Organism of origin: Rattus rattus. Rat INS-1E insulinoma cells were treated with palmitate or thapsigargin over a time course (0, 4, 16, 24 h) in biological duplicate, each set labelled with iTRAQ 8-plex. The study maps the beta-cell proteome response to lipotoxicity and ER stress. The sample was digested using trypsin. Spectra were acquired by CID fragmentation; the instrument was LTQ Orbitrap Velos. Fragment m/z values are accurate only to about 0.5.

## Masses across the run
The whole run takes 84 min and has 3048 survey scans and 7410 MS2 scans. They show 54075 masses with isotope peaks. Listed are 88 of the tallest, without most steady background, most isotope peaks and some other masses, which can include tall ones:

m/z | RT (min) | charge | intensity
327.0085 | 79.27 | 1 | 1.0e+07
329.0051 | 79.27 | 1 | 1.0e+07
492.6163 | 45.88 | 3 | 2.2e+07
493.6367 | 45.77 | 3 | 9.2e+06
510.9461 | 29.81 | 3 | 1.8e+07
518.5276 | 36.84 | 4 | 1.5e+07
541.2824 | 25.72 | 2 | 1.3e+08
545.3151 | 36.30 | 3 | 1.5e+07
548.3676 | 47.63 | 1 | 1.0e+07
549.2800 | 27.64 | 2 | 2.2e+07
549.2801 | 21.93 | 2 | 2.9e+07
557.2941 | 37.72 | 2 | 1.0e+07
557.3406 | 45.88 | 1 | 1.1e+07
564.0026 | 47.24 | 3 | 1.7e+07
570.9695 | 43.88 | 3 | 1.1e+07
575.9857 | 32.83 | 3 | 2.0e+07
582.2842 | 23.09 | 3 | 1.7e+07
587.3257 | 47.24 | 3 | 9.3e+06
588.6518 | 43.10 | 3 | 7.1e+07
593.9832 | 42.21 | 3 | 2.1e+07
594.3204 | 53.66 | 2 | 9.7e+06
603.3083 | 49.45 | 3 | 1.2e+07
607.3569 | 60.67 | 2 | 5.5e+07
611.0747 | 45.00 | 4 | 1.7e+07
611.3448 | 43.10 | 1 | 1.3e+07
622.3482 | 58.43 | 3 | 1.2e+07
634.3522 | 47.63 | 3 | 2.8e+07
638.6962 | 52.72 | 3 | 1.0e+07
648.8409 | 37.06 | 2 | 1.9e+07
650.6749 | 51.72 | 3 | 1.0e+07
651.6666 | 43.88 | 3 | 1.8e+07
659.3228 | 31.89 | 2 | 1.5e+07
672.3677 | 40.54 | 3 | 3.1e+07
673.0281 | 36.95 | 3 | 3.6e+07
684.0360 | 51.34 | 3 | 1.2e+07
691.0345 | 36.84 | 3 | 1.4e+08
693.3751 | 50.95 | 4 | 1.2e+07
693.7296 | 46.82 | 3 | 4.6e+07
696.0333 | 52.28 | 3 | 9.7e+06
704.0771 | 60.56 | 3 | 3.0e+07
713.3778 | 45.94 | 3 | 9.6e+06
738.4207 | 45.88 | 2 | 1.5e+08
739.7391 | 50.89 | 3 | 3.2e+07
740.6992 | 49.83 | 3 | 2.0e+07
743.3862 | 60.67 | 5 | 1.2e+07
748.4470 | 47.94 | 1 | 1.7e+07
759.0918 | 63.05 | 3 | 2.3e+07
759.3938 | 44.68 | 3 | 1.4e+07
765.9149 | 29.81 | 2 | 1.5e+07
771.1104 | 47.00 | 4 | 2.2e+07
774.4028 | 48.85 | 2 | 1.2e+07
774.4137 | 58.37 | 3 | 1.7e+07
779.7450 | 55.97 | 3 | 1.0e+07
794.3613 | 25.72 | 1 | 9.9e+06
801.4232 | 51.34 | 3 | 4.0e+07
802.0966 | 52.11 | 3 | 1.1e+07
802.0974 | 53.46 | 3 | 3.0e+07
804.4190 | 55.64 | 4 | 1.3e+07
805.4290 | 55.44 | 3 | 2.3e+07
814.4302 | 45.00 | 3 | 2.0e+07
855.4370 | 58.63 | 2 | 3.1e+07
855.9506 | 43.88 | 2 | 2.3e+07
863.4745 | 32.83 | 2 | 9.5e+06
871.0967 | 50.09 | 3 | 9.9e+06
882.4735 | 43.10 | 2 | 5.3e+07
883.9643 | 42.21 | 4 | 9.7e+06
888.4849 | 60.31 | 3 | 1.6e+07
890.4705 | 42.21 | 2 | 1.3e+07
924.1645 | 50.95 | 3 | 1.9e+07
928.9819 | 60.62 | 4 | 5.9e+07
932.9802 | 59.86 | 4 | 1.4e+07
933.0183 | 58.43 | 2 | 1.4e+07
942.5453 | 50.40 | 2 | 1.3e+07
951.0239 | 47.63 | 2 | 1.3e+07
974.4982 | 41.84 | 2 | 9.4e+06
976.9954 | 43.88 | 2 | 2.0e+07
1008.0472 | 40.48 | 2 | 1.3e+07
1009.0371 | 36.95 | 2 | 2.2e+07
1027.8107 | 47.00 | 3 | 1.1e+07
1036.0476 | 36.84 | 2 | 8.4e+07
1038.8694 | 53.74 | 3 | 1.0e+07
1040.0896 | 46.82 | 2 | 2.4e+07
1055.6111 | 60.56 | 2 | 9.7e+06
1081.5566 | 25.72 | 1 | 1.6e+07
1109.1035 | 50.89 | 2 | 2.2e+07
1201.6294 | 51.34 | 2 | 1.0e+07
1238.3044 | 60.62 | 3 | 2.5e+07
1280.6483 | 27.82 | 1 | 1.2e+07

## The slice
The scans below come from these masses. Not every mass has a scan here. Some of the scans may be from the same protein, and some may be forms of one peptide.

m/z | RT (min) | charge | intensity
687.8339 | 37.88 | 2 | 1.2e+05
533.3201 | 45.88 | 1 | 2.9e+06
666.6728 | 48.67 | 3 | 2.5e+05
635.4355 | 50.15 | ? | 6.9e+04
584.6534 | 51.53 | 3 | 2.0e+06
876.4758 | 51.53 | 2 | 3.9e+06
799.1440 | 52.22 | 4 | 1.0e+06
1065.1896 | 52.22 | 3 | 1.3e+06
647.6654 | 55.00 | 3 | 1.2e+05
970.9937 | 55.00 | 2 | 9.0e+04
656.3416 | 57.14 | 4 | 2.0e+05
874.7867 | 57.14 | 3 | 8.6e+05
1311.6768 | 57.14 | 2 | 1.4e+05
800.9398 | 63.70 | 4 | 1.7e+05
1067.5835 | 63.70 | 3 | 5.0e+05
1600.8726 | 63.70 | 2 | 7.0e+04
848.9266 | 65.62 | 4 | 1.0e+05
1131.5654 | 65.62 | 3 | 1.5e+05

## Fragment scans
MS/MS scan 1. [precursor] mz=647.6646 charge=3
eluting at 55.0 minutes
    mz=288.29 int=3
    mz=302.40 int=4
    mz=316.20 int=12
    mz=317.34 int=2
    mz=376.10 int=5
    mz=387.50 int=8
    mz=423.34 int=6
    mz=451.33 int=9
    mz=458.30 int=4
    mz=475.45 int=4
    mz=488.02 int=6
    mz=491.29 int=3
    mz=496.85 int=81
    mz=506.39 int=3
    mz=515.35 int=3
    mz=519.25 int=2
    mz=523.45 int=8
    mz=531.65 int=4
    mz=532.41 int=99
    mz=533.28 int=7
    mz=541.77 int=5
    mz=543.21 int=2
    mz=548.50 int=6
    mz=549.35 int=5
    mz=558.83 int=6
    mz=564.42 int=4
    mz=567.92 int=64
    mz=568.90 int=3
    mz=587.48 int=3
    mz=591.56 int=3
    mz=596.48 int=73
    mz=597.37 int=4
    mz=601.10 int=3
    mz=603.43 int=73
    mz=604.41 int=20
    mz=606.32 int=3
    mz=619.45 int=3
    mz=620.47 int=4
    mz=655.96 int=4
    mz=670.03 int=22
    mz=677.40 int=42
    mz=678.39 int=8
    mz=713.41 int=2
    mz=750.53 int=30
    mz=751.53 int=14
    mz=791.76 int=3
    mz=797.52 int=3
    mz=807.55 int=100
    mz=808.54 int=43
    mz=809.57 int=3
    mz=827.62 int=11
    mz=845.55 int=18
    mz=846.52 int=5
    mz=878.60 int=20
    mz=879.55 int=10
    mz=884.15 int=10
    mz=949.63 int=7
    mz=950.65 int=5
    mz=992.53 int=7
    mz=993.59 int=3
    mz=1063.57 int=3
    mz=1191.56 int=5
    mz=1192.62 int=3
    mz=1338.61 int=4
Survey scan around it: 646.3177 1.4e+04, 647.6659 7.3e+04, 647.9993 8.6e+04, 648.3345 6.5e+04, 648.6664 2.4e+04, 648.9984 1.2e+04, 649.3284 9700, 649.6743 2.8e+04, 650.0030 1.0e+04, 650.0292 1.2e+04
Peptide call: (+304.21)-ADDAPAM(+15.99)AAGFPFALR
Conf.: near certain
Annotated peaks:
288.29  y2+
302.40  y5++
475.45  y9++
491.29  b2+
496.85  b7++
506.39  y4+
523.45  b8-H2O++
532.41  b8++
558.83  b9-H2O++
567.92  b9++
587.48  b10-H2O++
596.48  b10++
603.43  y5+
604.41  y5+ isotope
606.32  b3+
670.03  b11++
677.40  b4+
678.39  b4+ isotope
750.53  y6+
751.53  y6+ isotope
807.55  y7+
808.54  y7+ isotope
827.62  b14++
845.55  b6+
846.52  b6+ isotope
878.60  y8+
879.55  y8+ isotope
884.15  b15++
949.63  y9+
950.65  y9+ isotope
992.53  b7+
993.59  b7+ isotope
1063.57  b8+
1191.56  b10+
1192.62  b10+ isotope
1338.61  b11+

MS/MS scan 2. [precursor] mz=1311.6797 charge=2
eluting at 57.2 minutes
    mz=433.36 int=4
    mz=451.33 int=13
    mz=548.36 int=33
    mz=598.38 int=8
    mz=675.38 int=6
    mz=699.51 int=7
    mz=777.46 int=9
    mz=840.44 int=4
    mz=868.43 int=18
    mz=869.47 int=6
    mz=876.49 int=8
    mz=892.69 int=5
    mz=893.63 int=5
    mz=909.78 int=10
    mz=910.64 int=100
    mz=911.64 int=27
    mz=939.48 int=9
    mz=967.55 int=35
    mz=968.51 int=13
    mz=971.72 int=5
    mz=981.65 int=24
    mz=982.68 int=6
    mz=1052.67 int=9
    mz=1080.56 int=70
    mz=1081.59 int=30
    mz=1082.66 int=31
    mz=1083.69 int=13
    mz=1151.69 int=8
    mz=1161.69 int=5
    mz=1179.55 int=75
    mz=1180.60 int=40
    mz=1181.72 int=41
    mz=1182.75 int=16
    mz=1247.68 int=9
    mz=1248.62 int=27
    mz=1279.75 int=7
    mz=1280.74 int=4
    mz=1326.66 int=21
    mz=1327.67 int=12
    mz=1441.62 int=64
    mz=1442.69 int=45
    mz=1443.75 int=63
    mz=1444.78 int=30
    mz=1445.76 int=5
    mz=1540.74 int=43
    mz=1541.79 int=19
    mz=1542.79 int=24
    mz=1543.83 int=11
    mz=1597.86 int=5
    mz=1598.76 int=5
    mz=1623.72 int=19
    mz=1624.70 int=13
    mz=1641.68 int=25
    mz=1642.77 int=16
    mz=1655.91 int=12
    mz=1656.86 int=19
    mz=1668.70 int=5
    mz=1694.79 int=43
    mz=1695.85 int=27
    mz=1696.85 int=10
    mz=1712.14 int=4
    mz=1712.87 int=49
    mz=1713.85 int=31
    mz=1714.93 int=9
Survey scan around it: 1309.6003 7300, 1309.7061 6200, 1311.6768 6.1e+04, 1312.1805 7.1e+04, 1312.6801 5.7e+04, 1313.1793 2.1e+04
Peptide call: (+304.21)-GADC(+57.02)C(+57.02)VLVFDVTAPNTFK(+304.21)
Conf.: near certain
Annotated peaks:
451.33  y1+
548.36  b3+
598.38  y2+
699.51  y3+
840.44  a5+
868.43  b5+
869.47  b5+ isotope
892.69  y5-H2O+
893.63  y5-NH3+
910.64  y5+
911.64  y5+ isotope
939.48  a6+
967.55  b6+
968.51  b6+ isotope
981.65  y6+
982.68  y6+ isotope
1052.67  a7+
1080.56  b7+
1081.59  b7+ isotope
1082.66  y7+
1083.69  y7+ isotope
1151.69  a8+
1161.69  b8-H2O+
1179.55  b8+
1180.60  b8+ isotope
1181.72  y8+
1182.75  y8+ isotope
1279.75  y9-NH3+
1280.74  y9-NH3+ isotope
1326.66  b9+
1327.67  b9+ isotope
1441.62  b10+
1442.69  b10+ isotope
1443.75  y10+
1444.78  y10+ isotope
1540.74  b11+
1541.79  b11+ isotope
1542.79  y11+
1543.83  y11+ isotope
1623.72  b12-H2O+
1624.70  b12-H2O+ isotope
1641.68  b12+
1642.77  b12+ isotope
1655.91  y12+
1694.79  b13-H2O+
1695.85  b13-H2O+ isotope
1712.87  b13+
1713.85  b13+ isotope

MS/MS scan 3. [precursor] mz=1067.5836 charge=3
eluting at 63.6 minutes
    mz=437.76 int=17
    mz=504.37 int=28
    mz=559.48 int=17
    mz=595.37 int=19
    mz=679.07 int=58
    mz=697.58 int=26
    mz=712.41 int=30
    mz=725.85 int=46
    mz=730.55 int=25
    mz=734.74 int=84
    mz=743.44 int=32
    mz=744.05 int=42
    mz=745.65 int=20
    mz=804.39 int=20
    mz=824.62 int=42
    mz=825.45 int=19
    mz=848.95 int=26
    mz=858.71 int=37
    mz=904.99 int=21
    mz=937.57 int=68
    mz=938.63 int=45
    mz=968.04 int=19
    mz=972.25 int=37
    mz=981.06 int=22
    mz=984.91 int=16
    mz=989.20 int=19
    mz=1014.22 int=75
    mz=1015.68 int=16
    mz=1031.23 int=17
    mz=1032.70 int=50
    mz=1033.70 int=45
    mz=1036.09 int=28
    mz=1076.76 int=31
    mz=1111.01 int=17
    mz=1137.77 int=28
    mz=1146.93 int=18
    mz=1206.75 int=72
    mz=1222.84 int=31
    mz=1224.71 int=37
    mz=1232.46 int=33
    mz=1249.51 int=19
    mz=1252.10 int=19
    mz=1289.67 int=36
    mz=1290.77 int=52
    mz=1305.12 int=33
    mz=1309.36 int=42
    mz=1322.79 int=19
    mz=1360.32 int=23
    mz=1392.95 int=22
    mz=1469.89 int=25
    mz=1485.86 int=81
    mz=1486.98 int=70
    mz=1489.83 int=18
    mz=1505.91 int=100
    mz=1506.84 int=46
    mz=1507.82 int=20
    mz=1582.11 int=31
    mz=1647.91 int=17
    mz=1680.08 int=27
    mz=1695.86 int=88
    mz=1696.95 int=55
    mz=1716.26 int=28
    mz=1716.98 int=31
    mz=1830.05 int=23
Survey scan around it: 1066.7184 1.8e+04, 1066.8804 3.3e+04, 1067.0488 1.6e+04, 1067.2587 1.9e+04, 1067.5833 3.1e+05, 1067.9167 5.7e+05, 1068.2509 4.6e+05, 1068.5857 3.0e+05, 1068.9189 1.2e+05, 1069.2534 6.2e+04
Peptide call: (+304.21)-YQDLLISSPALPLPVGSLSSQPESLER
Conf.: near certain
Annotated peaks:
504.37  y4+
712.41  y6-H2O+
730.55  y6+
743.44  y14++
824.62  b4+
825.45  b4+ isotope
858.71  b13++ or y7+
904.99  y17++
937.57  b5+
938.63  b5+ isotope
989.20  y19++
1032.70  y20++ or y9+
1137.77  b7+
1206.75  b8-H2O+
1224.71  b8+
1232.46  y11+
1289.67  y12+
1392.95  b24++ or b10+
1485.86  y14+
1486.98  y14+ isotope
1505.91  b11+
1506.84  b11+ isotope
1695.86  y16+
1696.95  y16+ isotope
1716.26  b13+

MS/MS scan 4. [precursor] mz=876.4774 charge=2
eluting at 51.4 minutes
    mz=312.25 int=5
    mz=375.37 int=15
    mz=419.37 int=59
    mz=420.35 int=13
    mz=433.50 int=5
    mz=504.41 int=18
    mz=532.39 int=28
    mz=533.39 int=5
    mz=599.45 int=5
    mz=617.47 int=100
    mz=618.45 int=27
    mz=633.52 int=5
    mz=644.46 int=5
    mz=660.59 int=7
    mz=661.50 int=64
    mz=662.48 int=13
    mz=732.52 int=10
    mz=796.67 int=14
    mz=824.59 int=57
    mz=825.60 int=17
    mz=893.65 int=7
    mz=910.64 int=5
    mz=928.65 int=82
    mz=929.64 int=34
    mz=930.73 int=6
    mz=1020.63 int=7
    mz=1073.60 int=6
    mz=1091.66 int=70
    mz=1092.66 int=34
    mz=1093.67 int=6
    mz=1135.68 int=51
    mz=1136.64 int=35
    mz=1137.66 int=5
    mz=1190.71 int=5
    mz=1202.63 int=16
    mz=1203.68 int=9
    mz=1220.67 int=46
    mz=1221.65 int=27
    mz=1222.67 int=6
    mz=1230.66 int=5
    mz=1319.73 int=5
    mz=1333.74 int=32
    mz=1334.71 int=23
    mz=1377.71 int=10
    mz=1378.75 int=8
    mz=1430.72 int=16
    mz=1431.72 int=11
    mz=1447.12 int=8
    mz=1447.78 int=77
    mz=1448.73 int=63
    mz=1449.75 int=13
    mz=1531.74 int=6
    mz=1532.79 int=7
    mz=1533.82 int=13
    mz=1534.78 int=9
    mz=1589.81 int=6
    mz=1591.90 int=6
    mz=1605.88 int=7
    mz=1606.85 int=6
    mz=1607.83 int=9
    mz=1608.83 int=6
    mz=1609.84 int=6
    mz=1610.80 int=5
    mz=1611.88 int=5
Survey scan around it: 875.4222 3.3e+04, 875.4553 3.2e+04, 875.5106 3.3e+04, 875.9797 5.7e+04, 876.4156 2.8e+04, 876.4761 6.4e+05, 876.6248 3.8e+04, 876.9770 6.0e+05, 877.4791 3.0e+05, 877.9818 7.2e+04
Peptide call: (+304.21)-NIEYPVDLEISR
Conf.: near certain
Annotated peaks:
375.37  y3+
419.37  b1+
420.35  b1+ isotope
504.41  y4+ or a2+
532.39  b2+
533.39  b2+ isotope
599.45  y5-H2O+
617.47  y5+
618.45  y5+ isotope
633.52  a3+
644.46  b3-NH3+
661.50  b3+
662.48  b3+ isotope
732.52  y6+
796.67  a4+
824.59  b4+
825.60  b4+ isotope
893.65  a5+
910.64  y8-H2O+
928.65  y8+
929.64  y8+ isotope
1020.63  b6+
1073.60  y9-H2O+
1091.66  y9+
1092.66  y9+ isotope
1135.68  b7+
1136.64  b7+ isotope
1202.63  y10-H2O+
1220.67  y10+
1221.65  y10+ isotope
1230.66  b8-H2O+
1333.74  y11+
1334.71  y11+ isotope
1377.71  b9+
1378.75  b9+ isotope

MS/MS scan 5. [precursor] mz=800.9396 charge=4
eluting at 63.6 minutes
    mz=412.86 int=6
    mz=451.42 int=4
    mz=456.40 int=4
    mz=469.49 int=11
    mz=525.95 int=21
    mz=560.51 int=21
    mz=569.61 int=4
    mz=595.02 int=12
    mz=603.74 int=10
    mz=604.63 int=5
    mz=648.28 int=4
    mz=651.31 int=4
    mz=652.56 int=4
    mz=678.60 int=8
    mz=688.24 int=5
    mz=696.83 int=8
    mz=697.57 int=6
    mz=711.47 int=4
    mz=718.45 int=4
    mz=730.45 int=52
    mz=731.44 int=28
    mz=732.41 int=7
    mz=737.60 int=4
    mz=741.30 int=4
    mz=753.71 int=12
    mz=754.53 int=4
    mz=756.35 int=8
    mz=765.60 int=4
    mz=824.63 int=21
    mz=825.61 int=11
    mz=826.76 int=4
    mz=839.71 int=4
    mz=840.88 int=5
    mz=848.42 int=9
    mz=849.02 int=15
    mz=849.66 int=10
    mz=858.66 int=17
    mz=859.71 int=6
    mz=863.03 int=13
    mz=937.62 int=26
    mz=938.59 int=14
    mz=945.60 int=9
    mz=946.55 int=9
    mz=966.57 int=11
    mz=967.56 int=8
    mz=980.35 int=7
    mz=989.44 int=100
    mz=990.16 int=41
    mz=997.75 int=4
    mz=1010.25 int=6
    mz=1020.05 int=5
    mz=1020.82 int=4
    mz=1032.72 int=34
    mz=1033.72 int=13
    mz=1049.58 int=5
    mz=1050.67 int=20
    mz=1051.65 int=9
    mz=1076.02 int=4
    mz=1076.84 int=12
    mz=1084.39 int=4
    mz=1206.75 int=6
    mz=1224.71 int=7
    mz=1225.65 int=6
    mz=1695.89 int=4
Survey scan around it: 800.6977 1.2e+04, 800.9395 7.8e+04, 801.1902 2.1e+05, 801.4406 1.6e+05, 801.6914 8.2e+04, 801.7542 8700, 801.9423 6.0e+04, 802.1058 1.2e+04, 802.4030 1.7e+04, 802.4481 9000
The same neutral mass as scan 3, in a different charge state and at about the same time. The peaks in common include that scan's b4+, b5+, b8+, y6+, y16+ and y19++.
Peptide call: (+304.21)-YQDLLISSPALPLPVGSLSSQPESLER
Conf.: very likely
Annotated peaks:
469.49  b5++
525.95  b6++
711.47  b3+
730.45  y6+
731.44  y6+ isotope
753.71  b11++
824.63  b4+
825.61  b4+ isotope
839.71  y16-H2O++
848.42  y16++
849.66  b13-H2O++
858.66  y7+ or b13++
937.62  b5+
938.59  b5+ isotope
945.60  y8+
980.35  y19-H2O++
989.44  y19++
1032.72  y9+ or y20++
1050.67  b6+
1051.65  b6+ isotope
1206.75  b8-H2O+
1224.71  b8+
1225.65  b8+ isotope
1695.89  y16+

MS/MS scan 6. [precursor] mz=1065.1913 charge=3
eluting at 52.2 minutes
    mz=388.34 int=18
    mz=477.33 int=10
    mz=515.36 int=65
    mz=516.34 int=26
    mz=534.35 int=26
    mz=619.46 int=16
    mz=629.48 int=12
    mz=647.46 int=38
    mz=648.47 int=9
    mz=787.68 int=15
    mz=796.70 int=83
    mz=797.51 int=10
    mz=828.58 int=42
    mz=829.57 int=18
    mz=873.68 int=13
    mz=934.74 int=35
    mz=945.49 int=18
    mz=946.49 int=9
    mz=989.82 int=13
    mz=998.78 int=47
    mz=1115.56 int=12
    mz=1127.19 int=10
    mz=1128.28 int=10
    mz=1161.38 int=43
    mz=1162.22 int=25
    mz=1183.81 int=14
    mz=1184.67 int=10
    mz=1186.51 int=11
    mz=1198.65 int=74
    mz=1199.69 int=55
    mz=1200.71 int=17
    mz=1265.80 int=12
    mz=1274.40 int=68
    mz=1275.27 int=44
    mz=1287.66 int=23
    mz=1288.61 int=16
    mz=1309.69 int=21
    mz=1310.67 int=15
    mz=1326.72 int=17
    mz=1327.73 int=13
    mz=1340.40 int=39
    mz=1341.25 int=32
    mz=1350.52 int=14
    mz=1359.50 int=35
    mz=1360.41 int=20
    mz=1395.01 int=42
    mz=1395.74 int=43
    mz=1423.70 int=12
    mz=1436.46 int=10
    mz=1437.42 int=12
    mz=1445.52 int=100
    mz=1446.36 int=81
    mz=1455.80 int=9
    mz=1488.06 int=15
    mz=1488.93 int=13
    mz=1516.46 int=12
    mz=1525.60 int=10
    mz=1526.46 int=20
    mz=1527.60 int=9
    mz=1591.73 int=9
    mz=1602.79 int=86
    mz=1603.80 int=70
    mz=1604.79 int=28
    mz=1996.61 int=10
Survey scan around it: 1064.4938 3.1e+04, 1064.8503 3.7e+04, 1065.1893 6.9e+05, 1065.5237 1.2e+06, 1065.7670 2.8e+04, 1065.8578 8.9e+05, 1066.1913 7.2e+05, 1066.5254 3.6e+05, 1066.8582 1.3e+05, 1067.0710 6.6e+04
Peptide call: (+304.21)-TAGLPEGC(+57.02)RETDFEQPC(+57.02)LPTDNLLR
Conf.: near certain
Annotated peaks:
477.33  b2+
515.36  y4+
534.35  b3+
619.46  a4+
629.48  b4-H2O+
647.46  b4+
648.47  b4+ isotope
796.70  b12++
828.58  y7+
829.57  y7+ isotope
934.74  b14++
998.78  b15++
1127.19  b17++
1161.38  y19++
1183.81  b18++
1198.65  y10+
1199.69  y10+ isotope
1274.40  y21++
1309.69  y11-NH3+
1310.67  y11-NH3+ isotope
1326.72  y11+
1327.73  y11+ isotope
1340.40  b21++
1359.50  y23++
1395.01  y24++
1455.80  y12+
1591.73  b12+
1602.79  y13+
1603.80  y13+ isotope

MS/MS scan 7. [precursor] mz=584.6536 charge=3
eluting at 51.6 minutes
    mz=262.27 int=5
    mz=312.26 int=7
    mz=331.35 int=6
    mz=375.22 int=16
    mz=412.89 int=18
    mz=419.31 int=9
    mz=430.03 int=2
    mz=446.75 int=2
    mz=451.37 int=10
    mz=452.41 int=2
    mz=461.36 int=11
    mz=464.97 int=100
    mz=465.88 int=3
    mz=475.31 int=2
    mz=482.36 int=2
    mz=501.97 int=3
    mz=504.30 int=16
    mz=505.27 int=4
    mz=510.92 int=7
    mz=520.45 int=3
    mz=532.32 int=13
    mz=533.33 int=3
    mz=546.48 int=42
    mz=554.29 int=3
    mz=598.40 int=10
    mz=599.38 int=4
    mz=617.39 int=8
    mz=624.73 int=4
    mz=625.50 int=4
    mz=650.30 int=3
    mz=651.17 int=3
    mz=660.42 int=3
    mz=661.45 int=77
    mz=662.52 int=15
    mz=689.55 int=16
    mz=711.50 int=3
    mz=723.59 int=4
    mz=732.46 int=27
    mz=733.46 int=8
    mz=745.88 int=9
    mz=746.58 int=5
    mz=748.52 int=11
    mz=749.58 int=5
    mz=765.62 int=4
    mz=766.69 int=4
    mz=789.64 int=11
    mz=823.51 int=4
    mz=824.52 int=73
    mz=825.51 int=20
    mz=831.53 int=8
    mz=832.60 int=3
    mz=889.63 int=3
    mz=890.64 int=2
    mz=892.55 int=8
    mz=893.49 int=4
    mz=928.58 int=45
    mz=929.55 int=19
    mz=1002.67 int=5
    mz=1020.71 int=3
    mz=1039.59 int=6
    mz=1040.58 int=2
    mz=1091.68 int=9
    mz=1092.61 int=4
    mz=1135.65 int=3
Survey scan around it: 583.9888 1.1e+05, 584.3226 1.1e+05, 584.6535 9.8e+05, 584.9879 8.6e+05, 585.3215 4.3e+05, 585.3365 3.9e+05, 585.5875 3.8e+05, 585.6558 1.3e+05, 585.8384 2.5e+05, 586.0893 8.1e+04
The same neutral mass as scan 4, at another charge and at about the same time. Shared peaks include scan 4's b4+, b6+, b7+, y3+, y5+, y6+, y8+ and y9+.
Peptide call: (+304.21)-NIEYPVDLEISR
Conf.: near certain
Annotated peaks:
262.27  y2+
375.22  y3+
412.89  b4++
419.31  b1+
461.36  b5++
464.97  y8++
504.30  y4+
505.27  y4+ isotope
510.92  b6++
532.32  b2+
533.33  b2+ isotope
546.48  y9++
617.39  y5+
661.45  b3+
662.52  b3+ isotope
689.55  b9++
732.46  y6+
733.46  y6+ isotope
745.88  b10++
789.64  b11++
824.52  b4+
825.51  b4+ isotope
831.53  y7+
832.60  y7+ isotope
928.58  y8+
929.55  y8+ isotope
1020.71  b6+
1091.68  y9+
1092.61  y9+ isotope
1135.65  b7+

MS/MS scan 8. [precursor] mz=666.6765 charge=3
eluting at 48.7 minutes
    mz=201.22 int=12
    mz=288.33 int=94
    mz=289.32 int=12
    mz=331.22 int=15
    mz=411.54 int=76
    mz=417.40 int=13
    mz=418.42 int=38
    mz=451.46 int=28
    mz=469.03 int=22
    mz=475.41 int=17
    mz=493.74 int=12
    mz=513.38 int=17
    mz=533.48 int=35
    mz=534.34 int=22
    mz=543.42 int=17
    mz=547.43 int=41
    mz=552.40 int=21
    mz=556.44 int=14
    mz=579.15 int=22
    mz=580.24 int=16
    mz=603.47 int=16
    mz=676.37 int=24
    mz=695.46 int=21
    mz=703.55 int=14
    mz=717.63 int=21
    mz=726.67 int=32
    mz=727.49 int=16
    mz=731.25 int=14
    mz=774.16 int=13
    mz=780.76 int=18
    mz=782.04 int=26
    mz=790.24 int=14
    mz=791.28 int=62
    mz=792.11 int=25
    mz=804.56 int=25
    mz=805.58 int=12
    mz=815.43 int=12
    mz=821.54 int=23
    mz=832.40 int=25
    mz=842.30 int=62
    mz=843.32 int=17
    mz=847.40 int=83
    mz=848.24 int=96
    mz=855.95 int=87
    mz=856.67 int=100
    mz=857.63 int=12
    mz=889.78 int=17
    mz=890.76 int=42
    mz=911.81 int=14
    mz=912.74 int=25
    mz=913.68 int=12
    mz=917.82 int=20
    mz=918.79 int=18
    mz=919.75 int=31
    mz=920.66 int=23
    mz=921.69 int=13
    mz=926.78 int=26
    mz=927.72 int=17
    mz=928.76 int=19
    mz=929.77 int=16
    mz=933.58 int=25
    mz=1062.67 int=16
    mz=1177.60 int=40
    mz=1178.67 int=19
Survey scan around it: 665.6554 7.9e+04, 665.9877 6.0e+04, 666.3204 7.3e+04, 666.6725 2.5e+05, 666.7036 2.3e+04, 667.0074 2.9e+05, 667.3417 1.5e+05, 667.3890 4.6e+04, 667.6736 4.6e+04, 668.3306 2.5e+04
Peptide call: (+304.21)-LEEQEEDTFRELR
Conf.: very likely
Annotated peaks:
288.33  y2+
411.54  y6++
417.40  y3+
418.42  b1+
469.03  y7++
533.48  y8++
547.43  b2+
556.44  y4-NH3+
676.37  b3+
726.67  y11++
791.28  y12++ or b10++
804.56  b4+
805.58  b4+ isotope
821.54  y6+
855.95  b11++
912.74  b12++
933.58  b5+
1062.67  b6+
1177.60  b7+
1178.67  b7+ isotope

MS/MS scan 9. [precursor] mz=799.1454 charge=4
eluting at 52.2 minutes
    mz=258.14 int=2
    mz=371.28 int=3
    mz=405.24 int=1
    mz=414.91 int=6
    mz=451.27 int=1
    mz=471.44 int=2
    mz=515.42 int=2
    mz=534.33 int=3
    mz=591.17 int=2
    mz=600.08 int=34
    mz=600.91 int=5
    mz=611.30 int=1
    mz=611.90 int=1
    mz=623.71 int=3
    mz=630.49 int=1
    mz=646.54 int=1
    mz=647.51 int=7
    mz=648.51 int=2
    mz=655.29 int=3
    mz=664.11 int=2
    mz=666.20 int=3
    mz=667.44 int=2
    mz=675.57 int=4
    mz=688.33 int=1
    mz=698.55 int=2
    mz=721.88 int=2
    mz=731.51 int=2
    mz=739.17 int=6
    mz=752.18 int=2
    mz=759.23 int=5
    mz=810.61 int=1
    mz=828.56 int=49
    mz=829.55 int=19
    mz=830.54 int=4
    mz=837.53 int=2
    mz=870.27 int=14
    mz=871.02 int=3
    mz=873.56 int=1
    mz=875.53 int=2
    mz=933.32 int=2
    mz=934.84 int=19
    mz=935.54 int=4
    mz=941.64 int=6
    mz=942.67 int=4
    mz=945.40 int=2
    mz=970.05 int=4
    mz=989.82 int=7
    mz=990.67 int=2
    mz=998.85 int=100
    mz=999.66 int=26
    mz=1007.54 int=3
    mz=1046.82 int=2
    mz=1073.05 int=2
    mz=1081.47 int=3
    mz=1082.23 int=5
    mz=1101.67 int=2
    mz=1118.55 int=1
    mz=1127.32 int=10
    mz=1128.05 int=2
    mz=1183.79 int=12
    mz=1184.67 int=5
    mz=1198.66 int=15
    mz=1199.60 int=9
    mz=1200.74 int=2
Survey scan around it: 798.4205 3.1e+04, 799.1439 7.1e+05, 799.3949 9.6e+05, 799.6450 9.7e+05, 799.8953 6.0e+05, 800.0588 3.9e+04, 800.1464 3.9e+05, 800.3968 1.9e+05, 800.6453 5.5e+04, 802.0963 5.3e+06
Same neutral mass as scan 6, in a different charge state and at about the same time. The peaks in common include scan 6's b4+, b14++, b15++, b17++, b18++, y4+, y7+ and y10+.
Peptide call: (+304.21)-TAGLPEGC(+57.02)RETDFEQPC(+57.02)LPTDNLLR
Conf.: near certain
Annotated peaks:
414.91  y7++
471.44  y8++
515.42  y4+
534.33  b3+
600.08  y10++
647.51  b4+
648.51  b4+ isotope
664.11  y11++
731.51  y6+
739.17  b11++
828.56  y7+
829.55  y7+ isotope
870.27  b13++
934.84  b14++
941.64  y8+
942.67  y8+ isotope
998.85  b15++
1127.32  b17++
1183.79  b18++
1198.66  y10+
1199.60  y10+ isotope

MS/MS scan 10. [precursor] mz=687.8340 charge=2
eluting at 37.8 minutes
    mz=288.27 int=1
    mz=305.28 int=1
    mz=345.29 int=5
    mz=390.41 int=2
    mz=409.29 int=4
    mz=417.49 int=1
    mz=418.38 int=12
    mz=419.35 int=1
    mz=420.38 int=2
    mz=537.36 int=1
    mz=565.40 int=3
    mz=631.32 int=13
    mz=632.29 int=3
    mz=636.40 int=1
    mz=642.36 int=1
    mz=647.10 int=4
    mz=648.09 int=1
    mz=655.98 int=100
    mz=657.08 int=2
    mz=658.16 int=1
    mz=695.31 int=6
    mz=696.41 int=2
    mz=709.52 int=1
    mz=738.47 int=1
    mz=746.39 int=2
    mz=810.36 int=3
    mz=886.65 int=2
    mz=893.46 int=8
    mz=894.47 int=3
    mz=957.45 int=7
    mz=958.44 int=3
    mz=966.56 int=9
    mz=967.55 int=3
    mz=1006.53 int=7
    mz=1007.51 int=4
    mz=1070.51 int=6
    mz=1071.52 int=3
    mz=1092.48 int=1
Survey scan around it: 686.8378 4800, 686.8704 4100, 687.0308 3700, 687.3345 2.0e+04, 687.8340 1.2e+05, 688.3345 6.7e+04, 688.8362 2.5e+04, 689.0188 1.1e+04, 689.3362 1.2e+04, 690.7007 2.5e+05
Peptide call: (+304.21)-IFDGNDSM(+15.99)R
Conf.: near certain
Annotated peaks:
390.41  a1+
409.29  y3+
418.38  b1+
419.35  b1+ isotope
565.40  b2+
695.31  y6+
696.41  y6+ isotope
810.36  y7+
957.45  y8+
958.44  y8+ isotope
966.56  b6+
967.55  b6+ isotope

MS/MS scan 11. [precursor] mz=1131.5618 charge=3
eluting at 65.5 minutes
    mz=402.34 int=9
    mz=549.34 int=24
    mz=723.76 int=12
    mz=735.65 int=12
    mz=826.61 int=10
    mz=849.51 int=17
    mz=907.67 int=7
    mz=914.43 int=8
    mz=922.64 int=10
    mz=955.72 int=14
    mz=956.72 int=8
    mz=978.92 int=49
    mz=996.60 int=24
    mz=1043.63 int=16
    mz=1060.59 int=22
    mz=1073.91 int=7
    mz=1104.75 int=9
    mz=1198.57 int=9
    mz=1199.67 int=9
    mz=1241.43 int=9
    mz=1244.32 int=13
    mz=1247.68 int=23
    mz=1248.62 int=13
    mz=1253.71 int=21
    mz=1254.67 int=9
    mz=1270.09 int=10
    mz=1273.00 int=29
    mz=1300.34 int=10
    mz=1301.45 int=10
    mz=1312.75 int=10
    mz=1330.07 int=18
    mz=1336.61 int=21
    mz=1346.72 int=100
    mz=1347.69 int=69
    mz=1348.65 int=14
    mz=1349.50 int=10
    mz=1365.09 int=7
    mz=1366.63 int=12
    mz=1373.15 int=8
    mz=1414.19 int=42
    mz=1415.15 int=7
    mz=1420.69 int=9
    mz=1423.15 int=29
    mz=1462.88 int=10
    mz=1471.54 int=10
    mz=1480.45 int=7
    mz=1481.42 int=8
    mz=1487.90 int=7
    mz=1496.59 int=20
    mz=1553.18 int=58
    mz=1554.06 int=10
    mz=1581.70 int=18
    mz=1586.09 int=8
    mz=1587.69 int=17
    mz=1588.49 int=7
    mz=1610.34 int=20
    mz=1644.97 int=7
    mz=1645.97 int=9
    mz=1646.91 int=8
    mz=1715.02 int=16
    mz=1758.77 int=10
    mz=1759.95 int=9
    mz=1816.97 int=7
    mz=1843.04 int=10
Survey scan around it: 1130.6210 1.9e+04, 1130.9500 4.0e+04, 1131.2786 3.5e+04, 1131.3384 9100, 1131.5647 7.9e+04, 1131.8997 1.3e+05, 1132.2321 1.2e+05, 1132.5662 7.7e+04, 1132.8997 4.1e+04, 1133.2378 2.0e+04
Peptide call: (+304.21)-GFAFVEYEVPEAAQLALEQM(+15.99)NSVM(+15.99)LGGR
Conf.: very likely
Annotated peaks:
402.34  y4+
549.34  y5+
826.61  b5+
849.51  y8+
955.72  b6+
956.72  b6+ isotope
978.92  b15++
996.60  y9+
1073.91  y20++
1247.68  b8+
1248.62  b8+ isotope
1253.71  y11+
1254.67  y11+ isotope
1273.00  b20++
1330.07  b21++
1346.72  b9+
1347.69  b9+ isotope
1366.63  y12+
1373.15  b22++
1414.19  b23-H2O++
1420.69  y13-NH3+
1423.15  b23++
1496.59  b24++
1553.18  b25++
1581.70  b26++
1715.02  b13+
1843.04  b14+

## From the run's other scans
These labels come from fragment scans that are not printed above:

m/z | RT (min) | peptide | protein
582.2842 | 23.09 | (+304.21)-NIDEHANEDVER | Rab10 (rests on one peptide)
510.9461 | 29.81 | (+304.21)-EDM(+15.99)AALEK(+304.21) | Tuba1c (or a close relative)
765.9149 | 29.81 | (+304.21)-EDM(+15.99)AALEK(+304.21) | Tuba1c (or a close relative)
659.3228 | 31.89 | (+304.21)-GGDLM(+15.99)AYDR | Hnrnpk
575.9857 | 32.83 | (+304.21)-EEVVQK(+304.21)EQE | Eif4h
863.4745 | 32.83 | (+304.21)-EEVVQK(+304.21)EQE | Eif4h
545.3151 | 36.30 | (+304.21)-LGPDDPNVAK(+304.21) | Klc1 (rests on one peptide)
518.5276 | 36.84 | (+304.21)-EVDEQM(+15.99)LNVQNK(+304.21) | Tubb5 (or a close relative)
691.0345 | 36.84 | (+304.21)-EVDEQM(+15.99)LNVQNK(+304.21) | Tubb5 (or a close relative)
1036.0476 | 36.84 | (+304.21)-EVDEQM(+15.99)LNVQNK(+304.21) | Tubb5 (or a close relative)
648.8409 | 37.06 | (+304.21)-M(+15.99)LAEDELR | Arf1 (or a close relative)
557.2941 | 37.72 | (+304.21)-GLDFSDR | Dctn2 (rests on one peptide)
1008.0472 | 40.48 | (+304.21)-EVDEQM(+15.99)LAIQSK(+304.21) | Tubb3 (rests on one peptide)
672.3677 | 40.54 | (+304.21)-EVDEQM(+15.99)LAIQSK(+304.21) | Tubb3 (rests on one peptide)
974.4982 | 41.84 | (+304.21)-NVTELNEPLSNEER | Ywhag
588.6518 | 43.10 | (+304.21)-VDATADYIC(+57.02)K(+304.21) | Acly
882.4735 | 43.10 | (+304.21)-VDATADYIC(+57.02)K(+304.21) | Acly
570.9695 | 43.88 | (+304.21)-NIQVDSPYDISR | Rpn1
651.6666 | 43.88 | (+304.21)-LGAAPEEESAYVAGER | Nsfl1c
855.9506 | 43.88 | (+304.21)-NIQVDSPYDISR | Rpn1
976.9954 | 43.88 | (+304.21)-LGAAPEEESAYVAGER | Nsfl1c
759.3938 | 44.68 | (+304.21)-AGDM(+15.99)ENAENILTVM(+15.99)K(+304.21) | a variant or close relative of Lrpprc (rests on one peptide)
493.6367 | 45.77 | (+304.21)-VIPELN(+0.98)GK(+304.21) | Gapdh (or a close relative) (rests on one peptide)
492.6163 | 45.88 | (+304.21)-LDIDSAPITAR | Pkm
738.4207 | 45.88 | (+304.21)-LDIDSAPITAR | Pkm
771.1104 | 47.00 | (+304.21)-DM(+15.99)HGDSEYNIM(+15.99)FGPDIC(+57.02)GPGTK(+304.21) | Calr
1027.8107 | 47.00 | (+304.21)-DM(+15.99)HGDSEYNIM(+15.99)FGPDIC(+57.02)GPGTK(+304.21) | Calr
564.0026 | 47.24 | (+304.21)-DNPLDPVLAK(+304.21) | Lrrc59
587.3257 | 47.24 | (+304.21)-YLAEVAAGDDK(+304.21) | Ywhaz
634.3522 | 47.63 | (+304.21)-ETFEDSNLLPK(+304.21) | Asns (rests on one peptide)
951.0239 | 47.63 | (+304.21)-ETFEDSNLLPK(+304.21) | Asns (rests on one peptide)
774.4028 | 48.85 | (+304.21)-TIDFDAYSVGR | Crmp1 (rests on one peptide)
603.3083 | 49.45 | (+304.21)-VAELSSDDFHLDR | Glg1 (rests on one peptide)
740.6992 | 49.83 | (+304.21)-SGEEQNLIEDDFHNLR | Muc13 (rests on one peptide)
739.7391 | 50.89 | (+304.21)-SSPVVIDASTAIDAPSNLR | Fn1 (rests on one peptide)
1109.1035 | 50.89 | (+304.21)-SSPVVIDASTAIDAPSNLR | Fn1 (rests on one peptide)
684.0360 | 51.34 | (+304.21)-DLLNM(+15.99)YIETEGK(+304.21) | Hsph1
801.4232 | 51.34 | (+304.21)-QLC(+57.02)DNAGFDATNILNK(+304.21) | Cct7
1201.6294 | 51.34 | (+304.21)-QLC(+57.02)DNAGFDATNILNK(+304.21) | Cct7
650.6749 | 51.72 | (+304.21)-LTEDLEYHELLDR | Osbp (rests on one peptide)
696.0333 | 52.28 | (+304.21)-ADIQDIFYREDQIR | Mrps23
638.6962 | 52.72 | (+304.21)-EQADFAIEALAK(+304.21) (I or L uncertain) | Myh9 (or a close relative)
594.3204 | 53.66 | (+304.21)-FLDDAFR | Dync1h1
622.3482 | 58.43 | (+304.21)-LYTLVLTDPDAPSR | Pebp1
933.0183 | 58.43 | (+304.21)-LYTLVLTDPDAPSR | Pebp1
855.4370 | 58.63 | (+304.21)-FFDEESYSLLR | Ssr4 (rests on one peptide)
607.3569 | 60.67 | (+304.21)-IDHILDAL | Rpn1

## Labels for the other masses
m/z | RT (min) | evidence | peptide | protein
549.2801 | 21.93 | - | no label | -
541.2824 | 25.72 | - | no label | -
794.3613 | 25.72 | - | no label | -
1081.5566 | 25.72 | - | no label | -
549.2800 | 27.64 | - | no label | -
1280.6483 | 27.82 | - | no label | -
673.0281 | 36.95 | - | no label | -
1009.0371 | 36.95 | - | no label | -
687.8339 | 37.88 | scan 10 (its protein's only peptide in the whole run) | (+304.21)-IFDGNDSM(+15.99)R | Dgkq (rests on one peptide)
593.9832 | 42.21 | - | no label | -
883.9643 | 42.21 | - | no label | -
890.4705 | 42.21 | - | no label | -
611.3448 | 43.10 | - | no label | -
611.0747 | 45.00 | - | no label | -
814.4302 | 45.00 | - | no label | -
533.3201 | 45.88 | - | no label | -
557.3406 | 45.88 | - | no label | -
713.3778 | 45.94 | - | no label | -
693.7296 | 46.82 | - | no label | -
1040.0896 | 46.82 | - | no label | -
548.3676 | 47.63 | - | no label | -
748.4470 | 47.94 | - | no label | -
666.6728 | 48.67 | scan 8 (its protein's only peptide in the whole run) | (+304.21)-LEEQEEDTFRELR | Atad2 (rests on one peptide)
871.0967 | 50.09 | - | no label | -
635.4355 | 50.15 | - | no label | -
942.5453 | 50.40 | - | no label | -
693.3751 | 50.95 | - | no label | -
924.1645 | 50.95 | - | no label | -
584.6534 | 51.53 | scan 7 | (+304.21)-NIEYPVDLEISR | Usp10
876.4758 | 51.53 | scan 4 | (+304.21)-NIEYPVDLEISR | Usp10
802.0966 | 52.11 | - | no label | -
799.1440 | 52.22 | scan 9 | (+304.21)-TAGLPEGC(+57.02)RETDFEQPC(+57.02)LPTDNLLR | Usp10
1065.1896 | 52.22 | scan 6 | (+304.21)-TAGLPEGC(+57.02)RETDFEQPC(+57.02)LPTDNLLR | Usp10
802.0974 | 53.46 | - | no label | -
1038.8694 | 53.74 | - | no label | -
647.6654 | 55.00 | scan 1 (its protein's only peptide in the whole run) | (+304.21)-ADDAPAM(+15.99)AAGFPFALR | Cebpb (rests on one peptide)
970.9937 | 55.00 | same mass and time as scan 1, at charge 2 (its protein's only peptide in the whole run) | (+304.21)-ADDAPAM(+15.99)AAGFPFALR | Cebpb (rests on one peptide)
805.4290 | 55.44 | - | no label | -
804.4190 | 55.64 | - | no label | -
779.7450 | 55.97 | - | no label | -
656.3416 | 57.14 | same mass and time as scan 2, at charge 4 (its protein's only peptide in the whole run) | (+304.21)-GADC(+57.02)C(+57.02)VLVFDVTAPNTFK(+304.21) | Rab7a (rests on one peptide)
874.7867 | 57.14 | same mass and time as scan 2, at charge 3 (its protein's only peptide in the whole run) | (+304.21)-GADC(+57.02)C(+57.02)VLVFDVTAPNTFK(+304.21) | Rab7a (rests on one peptide)
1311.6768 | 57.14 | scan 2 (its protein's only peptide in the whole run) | (+304.21)-GADC(+57.02)C(+57.02)VLVFDVTAPNTFK(+304.21) | Rab7a (rests on one peptide)
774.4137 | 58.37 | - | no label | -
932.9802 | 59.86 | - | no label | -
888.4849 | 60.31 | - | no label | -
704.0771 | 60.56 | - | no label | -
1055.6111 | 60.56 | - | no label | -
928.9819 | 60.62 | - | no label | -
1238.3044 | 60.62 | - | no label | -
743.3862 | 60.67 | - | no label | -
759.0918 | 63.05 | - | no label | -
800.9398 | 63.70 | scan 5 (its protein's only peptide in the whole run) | (+304.21)-YQDLLISSPALPLPVGSLSSQPESLER | Dph2 (rests on one peptide)
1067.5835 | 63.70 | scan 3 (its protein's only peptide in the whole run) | (+304.21)-YQDLLISSPALPLPVGSLSSQPESLER | Dph2 (rests on one peptide)
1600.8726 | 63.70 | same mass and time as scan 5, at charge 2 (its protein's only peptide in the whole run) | (+304.21)-YQDLLISSPALPLPVGSLSSQPESLER | Dph2 (rests on one peptide)
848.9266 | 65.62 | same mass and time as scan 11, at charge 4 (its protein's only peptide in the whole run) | (+304.21)-GFAFVEYEVPEAAQLALEQM(+15.99)NSVM(+15.99)LGGR | Puf60 (rests on one peptide)
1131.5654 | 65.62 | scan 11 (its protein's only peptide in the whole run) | (+304.21)-GFAFVEYEVPEAAQLALEQM(+15.99)NSVM(+15.99)LGGR | Puf60 (rests on one peptide)
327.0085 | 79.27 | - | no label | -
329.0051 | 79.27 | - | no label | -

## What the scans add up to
- Scans 4, 6, 7 and 9: 2 peptides of Ubiquitin carboxyl-terminal hydrolase 10 (Usp10, Q3KR59, Rattus norvegicus). These scans cover residues 236-260 and 699-710 of its 794 residues.